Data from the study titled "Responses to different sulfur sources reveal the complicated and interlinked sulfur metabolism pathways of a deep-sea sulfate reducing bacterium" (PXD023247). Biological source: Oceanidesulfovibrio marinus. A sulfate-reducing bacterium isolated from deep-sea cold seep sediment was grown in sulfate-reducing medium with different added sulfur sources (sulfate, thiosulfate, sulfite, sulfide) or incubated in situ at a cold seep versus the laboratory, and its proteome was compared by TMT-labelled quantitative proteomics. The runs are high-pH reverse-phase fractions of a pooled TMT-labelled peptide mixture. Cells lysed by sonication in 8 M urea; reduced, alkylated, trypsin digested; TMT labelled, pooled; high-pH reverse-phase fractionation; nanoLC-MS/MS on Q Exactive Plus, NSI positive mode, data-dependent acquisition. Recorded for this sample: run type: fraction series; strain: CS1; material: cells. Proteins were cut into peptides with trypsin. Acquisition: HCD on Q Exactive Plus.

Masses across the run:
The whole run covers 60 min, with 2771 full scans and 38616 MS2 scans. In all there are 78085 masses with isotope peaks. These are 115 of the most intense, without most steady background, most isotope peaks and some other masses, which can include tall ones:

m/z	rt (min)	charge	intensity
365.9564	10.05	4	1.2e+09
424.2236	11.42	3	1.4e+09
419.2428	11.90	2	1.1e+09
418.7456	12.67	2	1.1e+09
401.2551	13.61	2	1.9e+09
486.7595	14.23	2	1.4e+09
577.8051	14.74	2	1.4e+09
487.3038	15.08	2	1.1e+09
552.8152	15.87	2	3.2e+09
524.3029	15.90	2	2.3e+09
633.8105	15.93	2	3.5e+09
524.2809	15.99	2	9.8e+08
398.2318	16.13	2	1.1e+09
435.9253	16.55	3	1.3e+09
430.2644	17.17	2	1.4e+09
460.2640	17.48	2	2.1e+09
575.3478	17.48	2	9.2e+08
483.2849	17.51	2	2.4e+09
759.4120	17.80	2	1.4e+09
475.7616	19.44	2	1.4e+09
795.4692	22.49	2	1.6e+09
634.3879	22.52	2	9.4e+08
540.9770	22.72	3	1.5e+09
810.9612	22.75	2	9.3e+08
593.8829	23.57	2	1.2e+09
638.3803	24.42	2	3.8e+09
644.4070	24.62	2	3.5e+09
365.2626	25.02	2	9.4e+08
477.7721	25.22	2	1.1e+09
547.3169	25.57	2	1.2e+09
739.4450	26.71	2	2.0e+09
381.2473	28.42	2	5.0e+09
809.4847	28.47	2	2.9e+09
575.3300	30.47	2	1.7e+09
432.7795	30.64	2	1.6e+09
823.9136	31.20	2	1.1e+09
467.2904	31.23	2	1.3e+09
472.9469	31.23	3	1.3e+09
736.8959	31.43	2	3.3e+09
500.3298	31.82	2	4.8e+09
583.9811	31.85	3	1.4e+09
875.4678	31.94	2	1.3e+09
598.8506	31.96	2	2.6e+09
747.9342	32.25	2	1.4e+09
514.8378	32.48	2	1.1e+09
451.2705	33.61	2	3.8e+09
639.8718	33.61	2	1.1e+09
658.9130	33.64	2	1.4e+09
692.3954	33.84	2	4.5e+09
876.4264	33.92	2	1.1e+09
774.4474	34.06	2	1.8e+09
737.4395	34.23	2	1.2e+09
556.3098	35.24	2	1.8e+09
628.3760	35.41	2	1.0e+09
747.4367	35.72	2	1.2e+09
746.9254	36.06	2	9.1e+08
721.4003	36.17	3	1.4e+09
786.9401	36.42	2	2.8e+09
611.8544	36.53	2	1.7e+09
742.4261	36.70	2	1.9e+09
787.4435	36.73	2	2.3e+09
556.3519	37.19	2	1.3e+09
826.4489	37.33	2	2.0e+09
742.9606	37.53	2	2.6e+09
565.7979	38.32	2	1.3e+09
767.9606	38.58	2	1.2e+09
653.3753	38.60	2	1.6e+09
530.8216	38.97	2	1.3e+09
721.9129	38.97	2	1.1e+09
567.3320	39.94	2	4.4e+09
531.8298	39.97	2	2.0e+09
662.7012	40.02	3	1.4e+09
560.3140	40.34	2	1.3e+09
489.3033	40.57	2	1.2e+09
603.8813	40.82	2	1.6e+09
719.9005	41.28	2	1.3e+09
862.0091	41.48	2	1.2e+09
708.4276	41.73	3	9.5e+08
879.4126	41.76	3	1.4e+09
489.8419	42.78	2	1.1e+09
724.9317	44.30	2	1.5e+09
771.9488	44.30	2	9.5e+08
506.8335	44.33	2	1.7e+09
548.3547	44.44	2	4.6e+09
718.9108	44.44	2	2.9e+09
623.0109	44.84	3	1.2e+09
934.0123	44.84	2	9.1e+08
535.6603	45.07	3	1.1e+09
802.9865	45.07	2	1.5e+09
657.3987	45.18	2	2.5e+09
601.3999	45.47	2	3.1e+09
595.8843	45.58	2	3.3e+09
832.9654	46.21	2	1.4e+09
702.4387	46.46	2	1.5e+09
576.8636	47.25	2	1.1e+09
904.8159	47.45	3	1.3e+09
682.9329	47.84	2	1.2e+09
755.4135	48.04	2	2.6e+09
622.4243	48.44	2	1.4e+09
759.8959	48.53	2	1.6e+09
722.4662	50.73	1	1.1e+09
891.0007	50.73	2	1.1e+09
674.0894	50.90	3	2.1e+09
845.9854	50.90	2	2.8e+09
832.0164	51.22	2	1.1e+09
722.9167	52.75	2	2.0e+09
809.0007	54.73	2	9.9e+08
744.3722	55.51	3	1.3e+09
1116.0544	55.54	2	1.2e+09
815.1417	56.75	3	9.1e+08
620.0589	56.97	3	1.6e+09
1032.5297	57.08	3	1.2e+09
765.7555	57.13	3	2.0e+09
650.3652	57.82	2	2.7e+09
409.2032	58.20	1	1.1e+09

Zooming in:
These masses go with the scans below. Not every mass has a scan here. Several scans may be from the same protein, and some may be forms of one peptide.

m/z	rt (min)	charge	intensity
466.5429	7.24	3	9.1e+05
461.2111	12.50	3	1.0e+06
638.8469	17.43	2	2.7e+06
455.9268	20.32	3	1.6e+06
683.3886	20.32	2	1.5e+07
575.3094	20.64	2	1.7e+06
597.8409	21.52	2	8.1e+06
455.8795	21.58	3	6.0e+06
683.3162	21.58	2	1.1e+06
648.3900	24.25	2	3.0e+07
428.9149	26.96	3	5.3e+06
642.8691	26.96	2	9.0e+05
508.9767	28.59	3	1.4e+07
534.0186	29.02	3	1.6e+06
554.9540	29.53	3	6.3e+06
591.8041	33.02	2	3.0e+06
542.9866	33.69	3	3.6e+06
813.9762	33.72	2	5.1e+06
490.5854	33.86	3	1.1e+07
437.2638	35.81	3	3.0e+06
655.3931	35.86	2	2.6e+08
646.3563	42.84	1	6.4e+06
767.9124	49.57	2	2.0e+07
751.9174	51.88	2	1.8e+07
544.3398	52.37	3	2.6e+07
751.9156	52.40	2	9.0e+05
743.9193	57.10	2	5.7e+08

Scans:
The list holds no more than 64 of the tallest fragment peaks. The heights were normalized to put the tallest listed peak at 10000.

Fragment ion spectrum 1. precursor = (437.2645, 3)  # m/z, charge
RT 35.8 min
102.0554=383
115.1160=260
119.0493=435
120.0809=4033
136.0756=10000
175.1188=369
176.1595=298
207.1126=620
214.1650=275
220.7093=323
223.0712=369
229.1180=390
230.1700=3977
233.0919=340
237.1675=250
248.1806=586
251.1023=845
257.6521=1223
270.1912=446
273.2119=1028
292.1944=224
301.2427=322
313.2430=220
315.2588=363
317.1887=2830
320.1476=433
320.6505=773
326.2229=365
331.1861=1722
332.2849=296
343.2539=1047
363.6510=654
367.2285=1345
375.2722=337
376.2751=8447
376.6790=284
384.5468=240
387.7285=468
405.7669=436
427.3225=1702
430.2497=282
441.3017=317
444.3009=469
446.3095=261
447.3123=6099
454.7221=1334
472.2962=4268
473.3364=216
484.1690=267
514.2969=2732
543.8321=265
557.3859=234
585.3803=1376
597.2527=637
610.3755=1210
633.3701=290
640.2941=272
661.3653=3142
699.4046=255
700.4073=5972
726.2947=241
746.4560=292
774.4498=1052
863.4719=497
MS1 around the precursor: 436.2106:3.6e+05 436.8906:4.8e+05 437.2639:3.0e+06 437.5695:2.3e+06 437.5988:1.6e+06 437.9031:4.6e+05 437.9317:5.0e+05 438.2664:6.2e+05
Interpretation: (+229.16)-IEIDYAK(+229.16)
Estimated confidence: secure, 99%
Assigned peaks:
imm E 102.06
imm Y 136.08
ID internal 229.12
tag ion 230.17
a1 315.26
b1 343.25
y1 376.28
a2 444.30
y2 447.31
b2 472.30
a3 557.39
b3 585.38
y3 610.38
b4 700.41
b5 863.47

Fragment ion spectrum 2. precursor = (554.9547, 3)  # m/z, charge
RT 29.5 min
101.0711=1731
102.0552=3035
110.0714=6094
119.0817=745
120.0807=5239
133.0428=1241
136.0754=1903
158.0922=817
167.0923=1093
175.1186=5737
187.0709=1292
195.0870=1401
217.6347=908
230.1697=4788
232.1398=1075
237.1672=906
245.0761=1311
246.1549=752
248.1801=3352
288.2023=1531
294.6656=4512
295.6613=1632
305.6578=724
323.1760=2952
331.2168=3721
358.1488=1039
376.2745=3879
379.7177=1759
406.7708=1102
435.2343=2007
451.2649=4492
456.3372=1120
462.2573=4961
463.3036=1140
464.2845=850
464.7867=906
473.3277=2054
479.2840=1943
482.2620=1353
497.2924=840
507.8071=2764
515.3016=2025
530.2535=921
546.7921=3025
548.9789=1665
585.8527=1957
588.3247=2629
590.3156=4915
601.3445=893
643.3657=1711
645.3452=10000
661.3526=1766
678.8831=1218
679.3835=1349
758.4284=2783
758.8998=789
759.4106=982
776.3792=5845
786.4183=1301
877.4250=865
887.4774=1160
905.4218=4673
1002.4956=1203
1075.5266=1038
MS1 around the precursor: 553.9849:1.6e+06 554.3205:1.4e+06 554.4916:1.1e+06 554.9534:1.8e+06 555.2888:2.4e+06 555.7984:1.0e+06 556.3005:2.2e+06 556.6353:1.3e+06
Interpretation: (+229.16)-TMQADELGHYIR
Estimated confidence: secure, 99%
Assigned peaks:
imm Q 101.07
imm E 102.06
imm H 110.07
imm Y 136.08
y1-NH3 158.09
GH-CO internal 167.09
y1 175.12
AD internal 187.07
GH internal 195.09
tag ion 230.17
DE internal 245.08
y2 288.20
y4++ 294.67
y5++ 323.18
b1 331.22
GHY internal 358.15
y6++ 379.72
y7-H2O++ 435.23
y3 451.26
b2 462.26
y4 588.32
b3 590.32
y5 645.35
b4 661.35
y6 758.43
b5 776.38
a6 877.43
y7 887.48
b6 905.42
y8 1002.50
b8 1075.53

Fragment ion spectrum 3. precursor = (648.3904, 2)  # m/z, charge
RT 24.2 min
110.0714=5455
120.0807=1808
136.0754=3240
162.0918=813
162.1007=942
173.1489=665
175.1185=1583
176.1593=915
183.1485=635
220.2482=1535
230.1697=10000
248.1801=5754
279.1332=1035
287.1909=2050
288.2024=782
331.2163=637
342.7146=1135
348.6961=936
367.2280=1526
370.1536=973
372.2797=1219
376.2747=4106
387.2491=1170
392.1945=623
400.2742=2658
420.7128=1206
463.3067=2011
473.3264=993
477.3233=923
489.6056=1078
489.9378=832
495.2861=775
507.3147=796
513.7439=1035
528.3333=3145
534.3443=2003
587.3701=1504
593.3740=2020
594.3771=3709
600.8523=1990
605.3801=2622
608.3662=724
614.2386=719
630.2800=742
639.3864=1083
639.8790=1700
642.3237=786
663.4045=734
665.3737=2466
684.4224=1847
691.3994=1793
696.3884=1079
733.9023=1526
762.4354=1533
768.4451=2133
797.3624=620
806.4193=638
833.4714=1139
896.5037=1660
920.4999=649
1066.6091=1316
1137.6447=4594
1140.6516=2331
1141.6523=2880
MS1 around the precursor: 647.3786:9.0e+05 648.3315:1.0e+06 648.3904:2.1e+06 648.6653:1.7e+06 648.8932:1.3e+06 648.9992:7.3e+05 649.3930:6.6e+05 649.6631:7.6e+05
Interpretation: (+229.16)-GLQYAASK(+229.16)
Estimated confidence: secure, 99%
Assigned peaks:
imm Y 136.08
tag ion 230.17
b1 287.19
a2 372.28
y1 376.27
b2 400.27
y2 463.31
b3 528.33
y3 534.34
y4-H2O 587.37
y4 605.38
parent-H2O++ 639.39
parent-NH3++ 639.88
a4 663.40
b4 691.40
b5 762.44
y5 768.45
b6 833.47
y6 896.50
b7 920.50

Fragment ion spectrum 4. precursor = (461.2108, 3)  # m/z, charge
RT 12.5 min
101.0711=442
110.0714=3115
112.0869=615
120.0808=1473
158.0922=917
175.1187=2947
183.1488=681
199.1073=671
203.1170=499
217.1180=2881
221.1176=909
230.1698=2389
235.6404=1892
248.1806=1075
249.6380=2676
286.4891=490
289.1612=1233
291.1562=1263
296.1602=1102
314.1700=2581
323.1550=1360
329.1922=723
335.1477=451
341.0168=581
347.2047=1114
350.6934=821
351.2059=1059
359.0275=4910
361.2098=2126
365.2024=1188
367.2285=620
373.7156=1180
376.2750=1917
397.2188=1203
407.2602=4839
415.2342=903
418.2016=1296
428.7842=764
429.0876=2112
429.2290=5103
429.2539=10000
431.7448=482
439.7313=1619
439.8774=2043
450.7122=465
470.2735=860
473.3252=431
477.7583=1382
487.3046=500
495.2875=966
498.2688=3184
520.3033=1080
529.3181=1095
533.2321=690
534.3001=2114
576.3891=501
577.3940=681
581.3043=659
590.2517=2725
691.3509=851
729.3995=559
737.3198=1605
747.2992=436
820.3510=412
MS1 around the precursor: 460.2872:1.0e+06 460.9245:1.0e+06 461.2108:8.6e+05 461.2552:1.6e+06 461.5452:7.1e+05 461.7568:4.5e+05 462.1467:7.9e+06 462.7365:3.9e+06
Interpretation: (+229.16)-MHM(+15.99)FGDENR
Estimated confidence: secure, 99%
Assigned peaks:
imm H 110.07
imm R-NH3 112.09
imm F 120.08
y1-NH3 158.09
y1 175.12
tag ion 230.17
b2++ 249.64
y2 289.16
b3++ 323.16
b1 361.21
y3 418.20
parent-CH4SO+++ 439.88
a2 470.27
b2 498.27
y4 533.23
b3-CH4SO 581.30
y5 590.25
y6 737.32
y7-CH4SO 820.35

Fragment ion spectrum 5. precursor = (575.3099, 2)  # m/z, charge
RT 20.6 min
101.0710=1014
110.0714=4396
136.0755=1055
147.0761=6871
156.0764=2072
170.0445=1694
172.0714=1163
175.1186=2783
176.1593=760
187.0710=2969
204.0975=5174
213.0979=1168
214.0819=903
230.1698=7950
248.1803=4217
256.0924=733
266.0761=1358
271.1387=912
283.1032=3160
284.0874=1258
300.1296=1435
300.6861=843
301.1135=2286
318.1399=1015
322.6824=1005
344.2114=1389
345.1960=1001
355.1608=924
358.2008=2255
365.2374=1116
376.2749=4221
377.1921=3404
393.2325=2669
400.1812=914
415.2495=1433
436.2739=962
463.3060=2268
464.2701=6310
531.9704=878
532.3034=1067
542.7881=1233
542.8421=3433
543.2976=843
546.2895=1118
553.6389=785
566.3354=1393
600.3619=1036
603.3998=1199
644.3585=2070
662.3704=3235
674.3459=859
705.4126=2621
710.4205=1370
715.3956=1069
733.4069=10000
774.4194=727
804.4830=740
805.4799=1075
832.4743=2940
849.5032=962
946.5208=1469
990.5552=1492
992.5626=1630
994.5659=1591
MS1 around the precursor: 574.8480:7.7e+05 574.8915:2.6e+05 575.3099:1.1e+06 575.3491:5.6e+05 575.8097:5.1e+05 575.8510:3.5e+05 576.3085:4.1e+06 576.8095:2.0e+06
Interpretation: (+229.16)-YAPTAVNGQ
Estimated confidence: secure, 99%
Assigned peaks:
imm Q 101.07
imm Y 136.08
y1 147.08
y2-NH3 187.07
y2 204.10
tag ion 230.17
VNG internal 271.14
y3-H2O 300.13
y3-NH3 301.11
y3 318.14
a1 365.24
b1 393.23
y4-NH3 400.18
a2 436.27
b2 464.27
b4-H2O 644.36
b4 662.37
a5 705.41
b5-H2O 715.40
b5 733.41
a6 804.48
b6 832.47
b7 946.52

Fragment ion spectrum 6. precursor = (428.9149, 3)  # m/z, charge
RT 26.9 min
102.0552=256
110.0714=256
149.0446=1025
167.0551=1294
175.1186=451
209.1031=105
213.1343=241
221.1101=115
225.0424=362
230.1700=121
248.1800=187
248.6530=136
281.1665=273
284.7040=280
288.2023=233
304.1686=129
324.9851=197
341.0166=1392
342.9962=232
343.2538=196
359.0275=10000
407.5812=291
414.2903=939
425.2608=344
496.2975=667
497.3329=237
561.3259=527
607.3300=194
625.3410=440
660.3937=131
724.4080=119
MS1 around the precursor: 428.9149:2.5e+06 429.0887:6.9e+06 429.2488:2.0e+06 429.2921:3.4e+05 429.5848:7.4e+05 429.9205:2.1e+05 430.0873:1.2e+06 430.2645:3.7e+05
Interpretation: (+229.16)-LAM(+15.99)VEAHLR
Estimated confidence: secure, 99%
Assigned peaks:
imm E 102.06
imm H 110.07
y1 175.12
y3++ 213.13
tag ion 230.17
y4++ 248.65
y2 288.20
y5-H2O++ 304.17
b1 343.25
parent-CH4SO+++ 407.58
b2 414.29
y3 425.26
y4 496.30
b3 561.33
y5-H2O 607.33
y5 625.34
b4 660.39
y6 724.41

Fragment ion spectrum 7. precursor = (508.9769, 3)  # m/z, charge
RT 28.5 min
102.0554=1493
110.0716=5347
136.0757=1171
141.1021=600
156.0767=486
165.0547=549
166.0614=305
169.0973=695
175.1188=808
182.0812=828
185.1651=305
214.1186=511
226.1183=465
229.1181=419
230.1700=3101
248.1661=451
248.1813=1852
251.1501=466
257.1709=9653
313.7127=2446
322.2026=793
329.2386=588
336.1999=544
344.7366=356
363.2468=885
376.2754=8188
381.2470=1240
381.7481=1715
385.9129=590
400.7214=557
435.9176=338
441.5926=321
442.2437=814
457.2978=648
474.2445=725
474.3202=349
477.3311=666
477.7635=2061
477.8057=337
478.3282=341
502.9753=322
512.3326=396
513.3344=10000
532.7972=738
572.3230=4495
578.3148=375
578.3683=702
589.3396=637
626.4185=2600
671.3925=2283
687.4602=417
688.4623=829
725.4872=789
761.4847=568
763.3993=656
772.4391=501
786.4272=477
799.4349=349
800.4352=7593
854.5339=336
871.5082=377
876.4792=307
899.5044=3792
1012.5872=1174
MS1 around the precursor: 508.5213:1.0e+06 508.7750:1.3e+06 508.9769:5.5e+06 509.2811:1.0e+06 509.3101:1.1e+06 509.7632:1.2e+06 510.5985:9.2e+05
Interpretation: (+229.16)-VQDVEVIHK(+229.16)
Estimated confidence: secure, 99%
Assigned peaks:
imm E 102.06
imm H 110.07
VE internal 229.12
tag ion 230.17
IH internal 251.15
y2++ 257.17
y3++ 313.71
b1 329.24
y4++ 363.25
y1 376.28
b2 457.30
parent-H2O+++ 502.98
y2 513.33
b3 572.32
y3 626.42
b4 671.39
y4 725.49
a5 772.44
b5 800.44
y5 854.53
a6 871.51
b6 899.50
b7 1012.59

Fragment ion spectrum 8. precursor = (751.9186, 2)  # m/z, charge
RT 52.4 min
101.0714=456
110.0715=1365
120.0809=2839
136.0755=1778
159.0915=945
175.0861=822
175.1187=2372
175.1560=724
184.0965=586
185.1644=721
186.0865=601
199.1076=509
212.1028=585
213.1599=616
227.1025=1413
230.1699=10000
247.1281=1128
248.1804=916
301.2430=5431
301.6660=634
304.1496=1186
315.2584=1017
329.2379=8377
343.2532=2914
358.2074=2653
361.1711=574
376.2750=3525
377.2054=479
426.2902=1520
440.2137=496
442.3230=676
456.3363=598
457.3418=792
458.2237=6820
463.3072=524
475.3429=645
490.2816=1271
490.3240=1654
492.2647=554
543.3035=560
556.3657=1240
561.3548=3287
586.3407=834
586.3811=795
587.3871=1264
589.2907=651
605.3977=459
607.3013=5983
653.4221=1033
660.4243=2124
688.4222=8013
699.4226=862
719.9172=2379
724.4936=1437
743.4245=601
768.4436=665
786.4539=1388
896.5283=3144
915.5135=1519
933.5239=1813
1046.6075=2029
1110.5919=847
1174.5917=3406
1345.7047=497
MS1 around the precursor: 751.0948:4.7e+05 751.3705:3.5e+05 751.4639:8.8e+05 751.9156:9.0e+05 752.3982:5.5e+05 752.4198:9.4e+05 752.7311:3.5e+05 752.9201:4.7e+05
Interpretation: (+229.16)-VPEILDWM(+15.99)VR
Estimated confidence: probable, 90%
Assigned peaks:
imm W 159.09
y1 175.12
tag ion 230.17
a1 301.24
b1 329.24
b2 426.29
y4-CH4SO 543.30
y4-H2O 589.29
y4 607.30
parent-CH4SO++ 719.92
b6 896.53
y9-CH4SO 1110.59
y9 1174.59

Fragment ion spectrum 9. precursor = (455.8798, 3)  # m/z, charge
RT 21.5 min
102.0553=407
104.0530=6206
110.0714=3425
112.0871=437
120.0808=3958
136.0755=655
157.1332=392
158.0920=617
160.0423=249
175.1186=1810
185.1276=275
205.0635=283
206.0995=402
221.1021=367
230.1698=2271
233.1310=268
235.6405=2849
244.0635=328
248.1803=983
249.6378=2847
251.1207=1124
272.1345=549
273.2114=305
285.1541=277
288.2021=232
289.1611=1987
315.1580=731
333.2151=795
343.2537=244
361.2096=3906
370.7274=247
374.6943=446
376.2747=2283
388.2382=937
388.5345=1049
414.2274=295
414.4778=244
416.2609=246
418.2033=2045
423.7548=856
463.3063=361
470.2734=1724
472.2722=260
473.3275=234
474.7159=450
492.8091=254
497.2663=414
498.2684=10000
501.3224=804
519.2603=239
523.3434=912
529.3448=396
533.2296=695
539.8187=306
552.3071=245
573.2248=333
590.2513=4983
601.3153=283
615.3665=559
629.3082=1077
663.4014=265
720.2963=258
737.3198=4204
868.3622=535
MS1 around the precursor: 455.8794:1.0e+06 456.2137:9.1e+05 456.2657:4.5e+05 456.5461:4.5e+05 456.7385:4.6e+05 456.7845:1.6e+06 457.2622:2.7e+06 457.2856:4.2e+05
Compared with scan 4, this peptide measures about 15.99 Da lighter. Recurring here: scan 4's b2, b2++, y1, y2, y3, y4, y5 and y6. Shifted by that mass, divided by the ion's charge: scan 4's b3++ to 315.16.
Interpretation: (+229.16)-MHMFGDENR
Estimated confidence: secure, 99%
Assigned peaks:
imm E 102.06
imm M 104.05
imm H 110.07
imm R-NH3 112.09
imm F 120.08
y1-NH3 158.09
y1 175.12
tag ion 230.17
b2++ 249.64
y2-NH3 272.13
y2 289.16
b3++ 315.16
a1 333.22
b1 361.21
y3 418.20
a2 470.27
b6++ 474.72
b2 498.27
y4 533.23
y5-NH3 573.22
y5 590.25
a3 601.32
b3 629.31
y6-NH3 720.30
y6 737.32
y7 868.36

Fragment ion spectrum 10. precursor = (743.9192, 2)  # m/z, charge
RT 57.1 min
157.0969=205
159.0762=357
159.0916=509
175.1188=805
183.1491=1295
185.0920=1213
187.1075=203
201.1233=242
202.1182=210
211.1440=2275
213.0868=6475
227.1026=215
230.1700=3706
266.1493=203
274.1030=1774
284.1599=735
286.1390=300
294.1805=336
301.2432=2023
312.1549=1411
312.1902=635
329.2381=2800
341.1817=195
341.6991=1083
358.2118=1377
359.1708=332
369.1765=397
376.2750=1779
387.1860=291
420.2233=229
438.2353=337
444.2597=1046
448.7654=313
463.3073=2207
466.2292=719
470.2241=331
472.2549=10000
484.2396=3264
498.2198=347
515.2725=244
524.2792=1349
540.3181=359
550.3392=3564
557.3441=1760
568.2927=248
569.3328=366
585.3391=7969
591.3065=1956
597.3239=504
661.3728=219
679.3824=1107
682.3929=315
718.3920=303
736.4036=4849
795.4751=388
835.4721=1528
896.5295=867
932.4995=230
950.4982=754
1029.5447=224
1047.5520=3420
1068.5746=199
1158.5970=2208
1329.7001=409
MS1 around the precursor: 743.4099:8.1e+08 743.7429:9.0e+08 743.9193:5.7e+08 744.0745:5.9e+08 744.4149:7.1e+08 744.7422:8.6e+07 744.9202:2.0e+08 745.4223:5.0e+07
Compared with scan 8, this peptide measures about 16.00 Da lighter. The peaks in common include scan 8's b1, b6 and y1. Moved by the same mass: that scan's y4 to 591.31, y9 to 1158.60.
Interpretation: (+229.16)-VPEILDWMVR
Estimated confidence: probable, 90%
Assigned peaks:
imm W 159.09
y1 175.12
tag ion 230.17
a1 301.24
b1 329.24
y4 591.31
b6 896.53
y7 932.50
y9 1158.60

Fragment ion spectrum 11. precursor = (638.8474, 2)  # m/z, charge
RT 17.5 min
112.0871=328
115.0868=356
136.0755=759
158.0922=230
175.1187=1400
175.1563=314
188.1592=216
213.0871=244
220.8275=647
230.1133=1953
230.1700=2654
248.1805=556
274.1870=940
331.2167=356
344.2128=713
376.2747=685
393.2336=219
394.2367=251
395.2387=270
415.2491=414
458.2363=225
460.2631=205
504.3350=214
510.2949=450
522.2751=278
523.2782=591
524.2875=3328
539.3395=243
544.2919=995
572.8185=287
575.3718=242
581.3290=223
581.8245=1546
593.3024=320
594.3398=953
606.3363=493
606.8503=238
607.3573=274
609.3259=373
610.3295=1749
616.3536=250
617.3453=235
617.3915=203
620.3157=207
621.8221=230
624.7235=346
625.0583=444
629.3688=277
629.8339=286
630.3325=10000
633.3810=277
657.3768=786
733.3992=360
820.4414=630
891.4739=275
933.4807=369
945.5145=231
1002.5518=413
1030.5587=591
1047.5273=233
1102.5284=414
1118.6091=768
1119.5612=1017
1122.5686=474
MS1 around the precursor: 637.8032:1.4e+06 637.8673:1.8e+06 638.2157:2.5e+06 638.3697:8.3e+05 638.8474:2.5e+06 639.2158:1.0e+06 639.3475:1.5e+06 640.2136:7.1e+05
Interpretation: (+229.16)-NAEIYARPN
Estimated confidence: secure, 99%
Assigned peaks:
imm R-NH3 112.09
imm Y 136.08
y2-NH3 213.09
y2 230.11
tag ion 230.17
b1 344.21
b2 415.25
y8-H2O++ 458.24
b7++ 524.29
b3 544.29
b8++ 572.82
y5 620.32
parent-H2O++ 629.83
parent-NH3++ 630.33
b4 657.38
y6 733.40
b5 820.44
b6 891.47
y8 933.48
b7-NH3 1030.56

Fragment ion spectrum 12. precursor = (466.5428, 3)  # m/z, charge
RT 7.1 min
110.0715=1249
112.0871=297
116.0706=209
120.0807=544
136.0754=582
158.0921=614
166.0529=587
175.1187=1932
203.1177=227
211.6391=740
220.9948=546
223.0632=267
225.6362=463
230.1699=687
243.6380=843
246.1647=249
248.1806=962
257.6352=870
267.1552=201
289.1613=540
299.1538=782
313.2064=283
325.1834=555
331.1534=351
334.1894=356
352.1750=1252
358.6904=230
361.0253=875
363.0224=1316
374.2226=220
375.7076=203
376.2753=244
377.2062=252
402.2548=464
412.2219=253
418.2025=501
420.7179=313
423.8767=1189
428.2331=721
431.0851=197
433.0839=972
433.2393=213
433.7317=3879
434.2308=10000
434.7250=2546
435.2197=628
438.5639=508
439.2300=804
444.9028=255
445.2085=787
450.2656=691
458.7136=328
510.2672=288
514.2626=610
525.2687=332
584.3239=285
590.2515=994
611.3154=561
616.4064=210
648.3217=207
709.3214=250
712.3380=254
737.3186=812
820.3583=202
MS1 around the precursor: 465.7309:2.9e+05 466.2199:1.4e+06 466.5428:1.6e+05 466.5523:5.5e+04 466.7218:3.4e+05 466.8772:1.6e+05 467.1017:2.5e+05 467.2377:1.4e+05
Compared with scan 4, the neutral mass is about 16.00 Da heavier. The peaks in common include that scan's y1, y2, y3, y5 and y6. Moved by the same mass, divided by the ion's charge: scan 4's b1 to 377.21, b2 to 514.26, b2++ to 257.64, b3++ to 331.15.
Interpretation: (+229.16)-M(+15.99)HM(+15.99)FGDENR
Estimated confidence: secure, 99%
Assigned peaks:
imm H 110.07
imm R-NH3 112.09
imm F 120.08
y1-NH3 158.09
y1 175.12
tag ion 230.17
b2++ 257.64
y2 289.16
b3++ 331.15
b1 377.21
y3 418.20
parent-CH4SO+++ 445.21
b2-CH4SO 450.27
b2 514.26
y5 590.25
y6 737.32
y7-CH4SO 820.36

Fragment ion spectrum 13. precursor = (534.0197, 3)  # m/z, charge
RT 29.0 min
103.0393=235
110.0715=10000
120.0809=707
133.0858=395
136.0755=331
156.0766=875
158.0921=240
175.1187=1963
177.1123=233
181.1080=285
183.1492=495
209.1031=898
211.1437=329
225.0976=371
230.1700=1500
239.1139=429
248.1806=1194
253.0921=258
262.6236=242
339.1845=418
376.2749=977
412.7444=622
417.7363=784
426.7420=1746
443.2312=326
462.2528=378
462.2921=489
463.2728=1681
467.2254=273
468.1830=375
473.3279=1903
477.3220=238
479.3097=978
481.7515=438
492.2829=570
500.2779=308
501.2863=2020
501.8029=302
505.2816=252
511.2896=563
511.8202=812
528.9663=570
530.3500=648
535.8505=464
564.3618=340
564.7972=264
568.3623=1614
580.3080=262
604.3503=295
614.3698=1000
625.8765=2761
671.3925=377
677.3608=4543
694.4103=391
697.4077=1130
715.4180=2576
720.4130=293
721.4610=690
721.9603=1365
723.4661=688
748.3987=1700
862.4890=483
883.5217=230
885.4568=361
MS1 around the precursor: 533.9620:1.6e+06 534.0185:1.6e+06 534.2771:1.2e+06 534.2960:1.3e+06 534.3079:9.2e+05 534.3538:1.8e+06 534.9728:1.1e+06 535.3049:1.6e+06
Interpretation: (+229.16)-K(+229.16)LGAELGPK(+229.16)
Estimated confidence: probable, 90%
Assigned peaks:
tag ion 230.17
y1 376.27
y2 473.33
b5++ 479.31
y3 530.35
b6++ 535.85
b7++ 564.36
Likely also present: (+229.16)-GVDITHAPIYER (3+), giving y1 175.12, y3 467.23, b3 501.29, y4 580.31, b4 614.37, y5 677.36, b5 715.42, y6 748.40, y7 885.46

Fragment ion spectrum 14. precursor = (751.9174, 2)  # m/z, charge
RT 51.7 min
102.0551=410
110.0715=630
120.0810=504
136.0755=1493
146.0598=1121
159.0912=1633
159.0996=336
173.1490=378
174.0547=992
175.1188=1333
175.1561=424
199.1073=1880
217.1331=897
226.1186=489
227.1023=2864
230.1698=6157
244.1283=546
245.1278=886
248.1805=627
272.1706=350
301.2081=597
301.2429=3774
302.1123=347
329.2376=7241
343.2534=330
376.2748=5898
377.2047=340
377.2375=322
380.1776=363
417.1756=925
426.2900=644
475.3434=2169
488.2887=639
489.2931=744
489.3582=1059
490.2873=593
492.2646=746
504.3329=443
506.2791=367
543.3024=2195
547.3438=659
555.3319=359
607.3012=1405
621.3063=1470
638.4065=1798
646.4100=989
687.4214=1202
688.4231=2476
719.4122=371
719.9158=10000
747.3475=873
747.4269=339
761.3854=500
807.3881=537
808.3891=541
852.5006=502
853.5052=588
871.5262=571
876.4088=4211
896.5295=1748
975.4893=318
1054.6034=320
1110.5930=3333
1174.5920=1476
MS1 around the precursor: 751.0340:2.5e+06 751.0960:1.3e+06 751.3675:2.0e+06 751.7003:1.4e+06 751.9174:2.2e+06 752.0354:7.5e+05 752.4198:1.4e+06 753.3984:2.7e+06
Same precursor as scan 8. Shared peaks include that scan's b1, b2, b6, y1, y4 and y9.
Interpretation: (+229.16)-VPEILDWM(+15.99)VR
Estimated confidence: secure, 99%
Assigned peaks:
imm E 102.06
imm W 159.09
y1 175.12
tag ion 230.17
a1 301.24
b1 329.24
b2 426.29
y4-CH4SO 543.30
b3 555.33
y4 607.30
parent-CH4SO++ 719.92
b6 896.53
y9-CH4SO 1110.59
y9 1174.59

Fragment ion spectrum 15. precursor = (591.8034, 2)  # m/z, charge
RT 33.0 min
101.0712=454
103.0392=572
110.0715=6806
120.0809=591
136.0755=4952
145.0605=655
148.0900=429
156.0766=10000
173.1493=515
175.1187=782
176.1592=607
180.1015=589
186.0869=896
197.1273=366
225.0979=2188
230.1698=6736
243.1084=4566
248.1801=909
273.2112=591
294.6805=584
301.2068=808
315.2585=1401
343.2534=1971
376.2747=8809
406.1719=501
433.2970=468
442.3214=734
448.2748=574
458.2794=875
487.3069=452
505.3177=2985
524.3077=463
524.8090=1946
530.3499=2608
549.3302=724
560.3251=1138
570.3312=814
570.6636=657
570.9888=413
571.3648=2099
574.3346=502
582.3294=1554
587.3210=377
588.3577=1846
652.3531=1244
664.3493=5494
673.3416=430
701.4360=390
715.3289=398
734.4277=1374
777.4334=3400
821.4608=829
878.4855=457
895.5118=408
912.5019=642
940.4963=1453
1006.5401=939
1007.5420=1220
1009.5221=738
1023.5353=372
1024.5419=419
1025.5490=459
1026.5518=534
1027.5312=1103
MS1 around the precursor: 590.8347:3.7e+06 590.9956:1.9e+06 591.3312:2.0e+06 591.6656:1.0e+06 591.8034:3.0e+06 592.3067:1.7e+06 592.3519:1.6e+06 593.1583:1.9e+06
Interpretation: (+229.16)-AFTDLYSH
Estimated confidence: secure, 99%
Assigned peaks:
imm H 110.07
imm F 120.08
imm Y 136.08
y1 156.08
y2-H2O 225.10
tag ion 230.17
y2 243.11
a1 273.21
b1 301.21
y3 406.17
b2 448.27
b4 664.35
b5 777.43
a6 912.50
b6 940.50
b7-H2O 1009.52
b7 1027.53

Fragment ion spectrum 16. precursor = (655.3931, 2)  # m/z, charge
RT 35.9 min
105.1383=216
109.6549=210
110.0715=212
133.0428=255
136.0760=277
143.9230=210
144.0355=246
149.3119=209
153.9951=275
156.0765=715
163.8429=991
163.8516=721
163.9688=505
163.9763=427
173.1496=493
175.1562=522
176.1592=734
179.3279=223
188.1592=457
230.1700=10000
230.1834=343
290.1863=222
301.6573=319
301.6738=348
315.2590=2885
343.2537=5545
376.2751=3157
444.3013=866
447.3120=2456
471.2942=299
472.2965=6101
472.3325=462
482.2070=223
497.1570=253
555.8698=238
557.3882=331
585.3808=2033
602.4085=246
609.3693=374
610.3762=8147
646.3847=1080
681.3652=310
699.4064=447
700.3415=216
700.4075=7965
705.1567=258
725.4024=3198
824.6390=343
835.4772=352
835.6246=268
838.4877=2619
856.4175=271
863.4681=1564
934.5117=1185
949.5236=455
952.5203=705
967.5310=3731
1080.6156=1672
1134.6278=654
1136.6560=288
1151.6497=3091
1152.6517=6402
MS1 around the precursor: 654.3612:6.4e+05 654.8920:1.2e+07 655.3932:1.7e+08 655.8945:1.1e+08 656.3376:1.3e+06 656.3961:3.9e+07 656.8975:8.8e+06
Same neutral mass as scan 1, at another charge and at about the same time. Shared peaks include scan 1's b1, b2, b3, b4, b5, y1, y2 and y3.
Interpretation: (+229.16)-IEIDYAK(+229.16)
Estimated confidence: secure, 99%
Assigned peaks:
imm Y 136.08
tag ion 230.17
a1 315.26
b1 343.25
y1 376.28
a2 444.30
y2 447.31
b2 472.30
a3 557.39
b3 585.38
y3 610.38
parent-H2O++ 646.38
b4 700.41
y4 725.40
a5 835.48
y5 838.49
b5 863.47
b6 934.51
y6-H2O 949.52
y6 967.53

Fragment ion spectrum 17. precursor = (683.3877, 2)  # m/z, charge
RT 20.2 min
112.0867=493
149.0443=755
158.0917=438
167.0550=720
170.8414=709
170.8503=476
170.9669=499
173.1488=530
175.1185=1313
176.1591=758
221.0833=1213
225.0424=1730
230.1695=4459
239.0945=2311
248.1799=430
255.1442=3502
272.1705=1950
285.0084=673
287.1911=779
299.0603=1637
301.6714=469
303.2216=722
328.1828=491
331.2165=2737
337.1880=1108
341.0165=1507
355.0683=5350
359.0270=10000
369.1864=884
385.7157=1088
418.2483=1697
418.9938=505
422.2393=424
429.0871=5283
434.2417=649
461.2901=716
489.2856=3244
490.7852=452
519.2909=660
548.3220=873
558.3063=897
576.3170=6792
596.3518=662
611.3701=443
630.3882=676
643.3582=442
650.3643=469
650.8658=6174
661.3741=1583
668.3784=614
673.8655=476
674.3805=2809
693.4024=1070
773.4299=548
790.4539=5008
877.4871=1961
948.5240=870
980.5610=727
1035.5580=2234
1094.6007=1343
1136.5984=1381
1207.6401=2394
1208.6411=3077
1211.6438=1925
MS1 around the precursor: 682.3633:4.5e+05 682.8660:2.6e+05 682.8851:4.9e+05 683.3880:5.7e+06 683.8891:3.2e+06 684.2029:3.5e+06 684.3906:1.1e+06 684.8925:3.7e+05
Interpretation: (+229.16)-TSASPPPLNPR
Estimated confidence: secure, 99%
Assigned peaks:
imm R-NH3 112.09
y1-NH3 158.09
y1 175.12
tag ion 230.17
y2-NH3 255.14
y2 272.17
a1 303.22
b1 331.22
y3-NH3 369.19
b2 418.25
PPLN internal 422.24
a3 461.29
b3 489.29
PPPLN internal 519.29
a4 548.32
b4-H2O 558.31
b4 576.32
y5 596.35
parent-H2O++ 674.38
y6 693.40
y7-NH3 773.43
y7 790.45
y8 877.49
y9 948.52
b8 980.56
y10 1035.56
b9 1094.60

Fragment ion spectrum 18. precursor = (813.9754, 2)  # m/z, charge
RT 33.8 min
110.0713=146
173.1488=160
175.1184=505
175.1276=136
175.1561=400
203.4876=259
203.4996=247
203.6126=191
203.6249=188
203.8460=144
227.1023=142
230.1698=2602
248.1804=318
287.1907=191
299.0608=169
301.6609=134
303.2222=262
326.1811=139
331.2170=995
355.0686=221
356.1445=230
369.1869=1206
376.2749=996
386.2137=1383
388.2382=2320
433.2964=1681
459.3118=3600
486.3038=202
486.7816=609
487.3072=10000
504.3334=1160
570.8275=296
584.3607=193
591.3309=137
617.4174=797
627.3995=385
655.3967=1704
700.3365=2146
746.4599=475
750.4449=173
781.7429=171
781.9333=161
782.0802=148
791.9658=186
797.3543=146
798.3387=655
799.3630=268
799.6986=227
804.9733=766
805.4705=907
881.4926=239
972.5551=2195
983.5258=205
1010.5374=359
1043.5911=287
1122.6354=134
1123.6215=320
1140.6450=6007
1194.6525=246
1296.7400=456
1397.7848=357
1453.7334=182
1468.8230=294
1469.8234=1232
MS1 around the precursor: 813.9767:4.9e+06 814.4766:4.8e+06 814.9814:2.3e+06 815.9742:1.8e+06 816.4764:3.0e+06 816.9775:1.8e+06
Interpretation: (+229.16)-TGVPAPEELAGK(+229.16)
Estimated confidence: secure, 99%
Assigned peaks:
PE internal 227.10
tag ion 230.17
a1 303.22
b1 331.22
PEE internal 356.14
y1 376.27
b2 388.24
y2 433.30
a3 459.31
y7++ 486.78
b3 487.31
y3 504.33
y9++ 570.83
b4 584.36
y4 617.42
a5 627.40
b5 655.40
y5 746.46
parent-H2O++ 804.97
parent-NH3++ 805.47
b7 881.49
y7 972.56
b8 1010.54
y8 1043.59
y9-H2O 1122.64
b9 1123.62
y9 1140.65
b10 1194.65
y11 1296.74

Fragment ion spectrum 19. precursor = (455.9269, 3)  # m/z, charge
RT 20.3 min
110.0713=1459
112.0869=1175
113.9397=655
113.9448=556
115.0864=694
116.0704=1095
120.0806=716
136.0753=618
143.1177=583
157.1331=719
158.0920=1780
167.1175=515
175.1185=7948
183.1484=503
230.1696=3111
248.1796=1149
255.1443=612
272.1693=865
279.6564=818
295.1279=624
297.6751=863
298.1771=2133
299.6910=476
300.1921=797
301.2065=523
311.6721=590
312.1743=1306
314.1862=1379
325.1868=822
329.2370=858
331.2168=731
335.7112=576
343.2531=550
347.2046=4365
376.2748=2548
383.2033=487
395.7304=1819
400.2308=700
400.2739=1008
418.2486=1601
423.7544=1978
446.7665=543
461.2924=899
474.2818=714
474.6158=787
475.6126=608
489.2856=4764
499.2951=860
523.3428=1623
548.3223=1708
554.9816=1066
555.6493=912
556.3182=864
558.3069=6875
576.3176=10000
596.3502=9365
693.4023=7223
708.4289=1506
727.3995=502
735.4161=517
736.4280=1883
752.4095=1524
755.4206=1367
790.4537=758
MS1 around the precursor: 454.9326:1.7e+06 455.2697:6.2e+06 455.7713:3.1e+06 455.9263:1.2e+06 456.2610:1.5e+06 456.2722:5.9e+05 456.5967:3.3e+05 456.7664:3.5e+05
Same neutral mass as scan 17, at another charge and at about the same time. Shared peaks include scan 17's b2, b3, b4, y1, y2, y5, y6 and y7.
Interpretation: (+229.16)-TSASPPPLNPR
Estimated confidence: secure, 99%
Assigned peaks:
imm R-NH3 112.09
y1-NH3 158.09
y1 175.12
tag ion 230.17
y2-NH3 255.14
y2 272.17
PLN internal 325.19
b1 331.22
y6++ 347.20
y7++ 395.73
b2 418.25
a3 461.29
b3 489.29
y4 499.30
a4 548.32
b4-H2O 558.31
b4 576.32
y5 596.35
y6 693.40
b6-H2O 752.41
y7 790.45

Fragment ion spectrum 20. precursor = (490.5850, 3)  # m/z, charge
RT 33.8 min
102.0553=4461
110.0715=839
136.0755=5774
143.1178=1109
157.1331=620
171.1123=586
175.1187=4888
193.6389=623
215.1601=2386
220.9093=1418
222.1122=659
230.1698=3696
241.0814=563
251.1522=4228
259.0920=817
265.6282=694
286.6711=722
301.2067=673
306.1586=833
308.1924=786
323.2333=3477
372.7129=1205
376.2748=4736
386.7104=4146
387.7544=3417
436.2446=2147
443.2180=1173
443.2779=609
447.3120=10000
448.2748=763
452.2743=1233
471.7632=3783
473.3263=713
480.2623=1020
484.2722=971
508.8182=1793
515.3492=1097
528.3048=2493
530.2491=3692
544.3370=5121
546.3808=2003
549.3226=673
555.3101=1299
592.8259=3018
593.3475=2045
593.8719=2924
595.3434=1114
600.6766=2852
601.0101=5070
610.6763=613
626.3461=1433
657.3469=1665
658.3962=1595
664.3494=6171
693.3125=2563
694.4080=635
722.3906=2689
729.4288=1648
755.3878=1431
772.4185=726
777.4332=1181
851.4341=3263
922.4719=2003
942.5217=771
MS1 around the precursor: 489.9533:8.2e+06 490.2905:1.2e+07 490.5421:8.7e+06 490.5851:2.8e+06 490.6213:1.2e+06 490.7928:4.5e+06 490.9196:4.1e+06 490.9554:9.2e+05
Relative to scan 15, the neutral mass is about 287.14 Da heavier. The peaks in common include that scan's b1, b2, b4 and b5. Moved by the same mass: that scan's y1 to 443.22 (y3 here), y2 to 530.25 (y4 here), y3 to 693.31 (y5 here).
Interpretation: (+229.16)-AFTDLYSHMR
Estimated confidence: secure, 99%
Assigned peaks:
imm H 110.07
imm Y 136.08
y1 175.12
y3++ 222.11
tag ion 230.17
y4++ 265.63
b1 301.21
y2 306.16
y3 443.22
b2 448.27
y4 530.25
b3 549.32
b4 664.35
y5 693.31
b5 777.43
Likely also present: (+229.16)-YSIEEAVAK(+229.16) (3+), giving y1 376.27, y2 447.31, b2 480.26, y3 546.38, b3 593.35, b4 722.39, b5 851.43, b6 922.47

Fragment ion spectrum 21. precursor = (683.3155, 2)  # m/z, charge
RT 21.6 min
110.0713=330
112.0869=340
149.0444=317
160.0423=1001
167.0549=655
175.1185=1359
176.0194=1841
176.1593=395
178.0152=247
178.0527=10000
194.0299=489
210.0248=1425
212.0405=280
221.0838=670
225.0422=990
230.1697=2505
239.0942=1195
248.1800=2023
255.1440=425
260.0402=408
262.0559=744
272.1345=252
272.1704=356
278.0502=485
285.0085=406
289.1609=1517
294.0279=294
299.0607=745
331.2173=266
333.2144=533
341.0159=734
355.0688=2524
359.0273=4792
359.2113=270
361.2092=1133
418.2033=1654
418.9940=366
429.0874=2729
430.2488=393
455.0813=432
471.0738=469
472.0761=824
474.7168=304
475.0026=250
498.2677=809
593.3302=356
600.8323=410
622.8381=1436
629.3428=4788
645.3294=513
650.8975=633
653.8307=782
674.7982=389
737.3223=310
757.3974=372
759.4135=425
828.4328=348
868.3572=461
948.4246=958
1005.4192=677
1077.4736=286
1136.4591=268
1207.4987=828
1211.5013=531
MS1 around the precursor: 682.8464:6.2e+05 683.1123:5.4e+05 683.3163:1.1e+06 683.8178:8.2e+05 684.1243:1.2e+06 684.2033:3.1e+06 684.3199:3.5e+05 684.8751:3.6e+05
The same neutral mass as scan 9, in a different charge state and at about the same time. The peaks in common include scan 9's b1, b2, b6++, y1, y2, y3, y6 and y7.
Interpretation: (+229.16)-MHMFGDENR
Estimated confidence: secure, 99%
Assigned peaks:
imm H 110.07
imm R-NH3 112.09
y1 175.12
tag ion 230.17
y2-NH3 272.13
y2 289.16
a1 333.21
b1 361.21
y3 418.20
b6++ 474.72
b2 498.27
parent-NH3++ 674.80
y6 737.32
y7 868.36
b6 948.42
y8 1005.42
b7 1077.47

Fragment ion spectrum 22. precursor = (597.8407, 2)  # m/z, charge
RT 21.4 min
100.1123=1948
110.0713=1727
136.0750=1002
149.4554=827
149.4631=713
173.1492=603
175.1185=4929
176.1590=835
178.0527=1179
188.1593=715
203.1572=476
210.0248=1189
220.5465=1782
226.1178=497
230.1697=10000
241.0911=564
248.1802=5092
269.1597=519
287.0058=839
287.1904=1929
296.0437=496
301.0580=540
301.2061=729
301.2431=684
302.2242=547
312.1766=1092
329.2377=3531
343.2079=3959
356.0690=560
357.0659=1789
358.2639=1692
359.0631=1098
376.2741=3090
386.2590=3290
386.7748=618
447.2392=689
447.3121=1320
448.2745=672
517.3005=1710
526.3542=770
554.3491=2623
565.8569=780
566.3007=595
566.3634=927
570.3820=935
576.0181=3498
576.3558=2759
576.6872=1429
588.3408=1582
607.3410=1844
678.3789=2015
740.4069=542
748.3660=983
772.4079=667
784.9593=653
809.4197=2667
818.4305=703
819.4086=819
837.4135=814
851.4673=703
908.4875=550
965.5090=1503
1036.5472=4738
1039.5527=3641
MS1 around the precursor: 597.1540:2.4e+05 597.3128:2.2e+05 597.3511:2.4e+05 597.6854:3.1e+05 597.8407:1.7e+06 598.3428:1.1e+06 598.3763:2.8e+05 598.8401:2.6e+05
Interpretation: (+229.16)-GVMAC(+57.02)AK(+229.16)
Estimated confidence: secure, 99%
Assigned peaks:
tag ion 230.17
b1 287.19
a2 358.26
y1 376.27
b2 386.26
y2 447.31
b3 517.30
b4 588.34
y3 607.34
y4 678.38
b5 748.37
y5 809.42
b6 819.41
y6 908.49

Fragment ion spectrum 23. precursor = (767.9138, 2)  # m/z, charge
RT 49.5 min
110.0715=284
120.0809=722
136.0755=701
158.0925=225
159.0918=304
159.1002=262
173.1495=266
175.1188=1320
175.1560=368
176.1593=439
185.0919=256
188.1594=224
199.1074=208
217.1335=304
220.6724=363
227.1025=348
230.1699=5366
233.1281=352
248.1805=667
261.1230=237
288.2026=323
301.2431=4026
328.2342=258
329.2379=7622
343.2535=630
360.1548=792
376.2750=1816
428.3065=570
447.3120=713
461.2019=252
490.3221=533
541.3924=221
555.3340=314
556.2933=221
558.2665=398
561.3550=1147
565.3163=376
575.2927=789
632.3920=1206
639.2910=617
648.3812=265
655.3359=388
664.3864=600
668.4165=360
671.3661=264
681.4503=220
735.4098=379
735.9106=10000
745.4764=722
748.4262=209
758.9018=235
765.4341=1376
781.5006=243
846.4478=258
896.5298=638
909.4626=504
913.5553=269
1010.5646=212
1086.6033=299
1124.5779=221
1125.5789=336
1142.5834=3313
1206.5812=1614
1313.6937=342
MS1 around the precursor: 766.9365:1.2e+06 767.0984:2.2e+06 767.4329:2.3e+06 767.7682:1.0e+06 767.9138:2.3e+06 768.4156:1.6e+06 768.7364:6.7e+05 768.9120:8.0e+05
Against scan 8, this peptide measures about 31.99 Da heavier. Shared peaks include that scan's b1, b6 and y1. Moved by the same mass: that scan's y4 to 639.29, y9 to 1206.58.
Interpretation: (+229.16)-VPEILDW(+31.99)M(+15.99)VR
Estimated confidence: probable, 90%
Assigned peaks:
y1-NH3 158.09
imm W 159.09
y1 175.12
tag ion 230.17
a1 301.24
b1 329.24
b3 555.33
y4-CH4SO 575.29
y4 639.29
b4 668.42
parent-CH4SO++ 735.91
parent-H2O++ 758.90
b5 781.50
b6 896.53
y9-CH4SO 1142.58
y9 1206.58

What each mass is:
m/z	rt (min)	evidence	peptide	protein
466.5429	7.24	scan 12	(+229.16)-M(+15.99)HM(+15.99)FGDENR	Aldo/keto reductase (A0ABX6NDQ0)
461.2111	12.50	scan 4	(+229.16)-MHM(+15.99)FGDENR	Aldo/keto reductase (A0ABX6NDQ0)
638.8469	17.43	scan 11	(+229.16)-NAEIYARPN	Uncharacterized protein (A0ABX6NID8)
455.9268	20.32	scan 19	(+229.16)-TSASPPPLNPR	PilZ domain-containing protein (A0ABX6NKJ8)
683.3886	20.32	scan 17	(+229.16)-TSASPPPLNPR	PilZ domain-containing protein (A0ABX6NKJ8)
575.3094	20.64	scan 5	(+229.16)-YAPTAVNGQ	Nitroreductase (A0ABX6NC36)
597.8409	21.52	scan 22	(+229.16)-GVMAC(+57.02)AK(+229.16)	N-acetyltransferase (A0A6P1ZIR3)
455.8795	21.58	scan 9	(+229.16)-MHMFGDENR	Aldo/keto reductase (A0ABX6NDQ0)
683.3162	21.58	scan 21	(+229.16)-MHMFGDENR	Aldo/keto reductase (A0ABX6NDQ0)
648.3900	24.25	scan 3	(+229.16)-GLQYAASK(+229.16)	Aldo/keto reductase (A0ABX6NDQ0)
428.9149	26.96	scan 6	(+229.16)-LAM(+15.99)VEAHLR	Aldo/keto reductase (A0ABX6NDQ0)
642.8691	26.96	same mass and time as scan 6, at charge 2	(+229.16)-LAM(+15.99)VEAHLR	Aldo/keto reductase (A0ABX6NDQ0)
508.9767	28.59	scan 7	(+229.16)-VQDVEVIHK(+229.16)	N-acetyltransferase (A0A6P1ZIR3)
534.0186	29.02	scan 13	(+229.16)-K(+229.16)LGAELGPK(+229.16)	PilZ domain-containing protein (A0ABX6NKJ8)
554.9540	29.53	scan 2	(+229.16)-TMQADELGHYIR	PilZ domain-containing protein (A0ABX6NKJ8)
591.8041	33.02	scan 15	(+229.16)-AFTDLYSH	N-acetyltransferase (A0A6P1ZIR3)
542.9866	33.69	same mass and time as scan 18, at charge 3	(+229.16)-TGVPAPEELAGK(+229.16)	Uncharacterized protein (A0ABX6NID8)
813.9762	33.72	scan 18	(+229.16)-TGVPAPEELAGK(+229.16)	Uncharacterized protein (A0ABX6NID8)
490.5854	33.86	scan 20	(+229.16)-AFTDLYSHMR	N-acetyltransferase (A0A6P1ZIR3)
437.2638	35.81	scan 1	(+229.16)-IEIDYAK(+229.16)	Nitroreductase (A0ABX6NC36)
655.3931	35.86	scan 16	(+229.16)-IEIDYAK(+229.16)	Nitroreductase (A0ABX6NC36)
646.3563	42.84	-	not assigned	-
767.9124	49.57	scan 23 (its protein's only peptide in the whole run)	(+229.16)-VPEILDW(+31.99)M(+15.99)VR	C4-dicarboxylate ABC transporter substrate-binding protein (A0A6P1ZK02) (rests on one peptide)
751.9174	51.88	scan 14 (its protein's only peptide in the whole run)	(+229.16)-VPEILDWM(+15.99)VR	C4-dicarboxylate ABC transporter substrate-binding protein (A0A6P1ZK02) (rests on one peptide)
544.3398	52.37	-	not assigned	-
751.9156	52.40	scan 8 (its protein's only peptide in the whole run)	(+229.16)-VPEILDWM(+15.99)VR	C4-dicarboxylate ABC transporter substrate-binding protein (A0A6P1ZK02) (rests on one peptide)
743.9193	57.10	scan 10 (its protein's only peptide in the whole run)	(+229.16)-VPEILDWMVR	C4-dicarboxylate ABC transporter substrate-binding protein (A0A6P1ZK02) (rests on one peptide)

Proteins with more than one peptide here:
- Scans 1, 5 and 16: 2 peptides of Nitroreductase (E8L03_02205, A0ABX6NC36). These scans cover residues 4-10 and 115-123 of its 263 residues.
- Scans 2, 13, 17 and 19: 3 peptides of PilZ domain-containing protein (E8L03_20450, A0ABX6NKJ8). These scans cover residues 304-335 of its 555 residues.
- Scans 3, 4, 6, 9, 12 and 21: 3 peptides of Aldo/keto reductase (E8L03_07245, A0ABX6NDQ0). These scans cover residues 187-194, 321-329 and 389-397 of its 400 residues.
- Scans 7, 15, 20 and 22: 4 peptides of N-acetyltransferase (DQK91_07260, A0A6P1ZIR3). These scans cover residues 15-30 and 38-47 of its 160 residues.
- Scans 11 and 18: 2 peptides of Uncharacterized protein (E8L03_16080, A0ABX6NID8). These scans cover residues 146-154 and 278-289 of its 313 residues.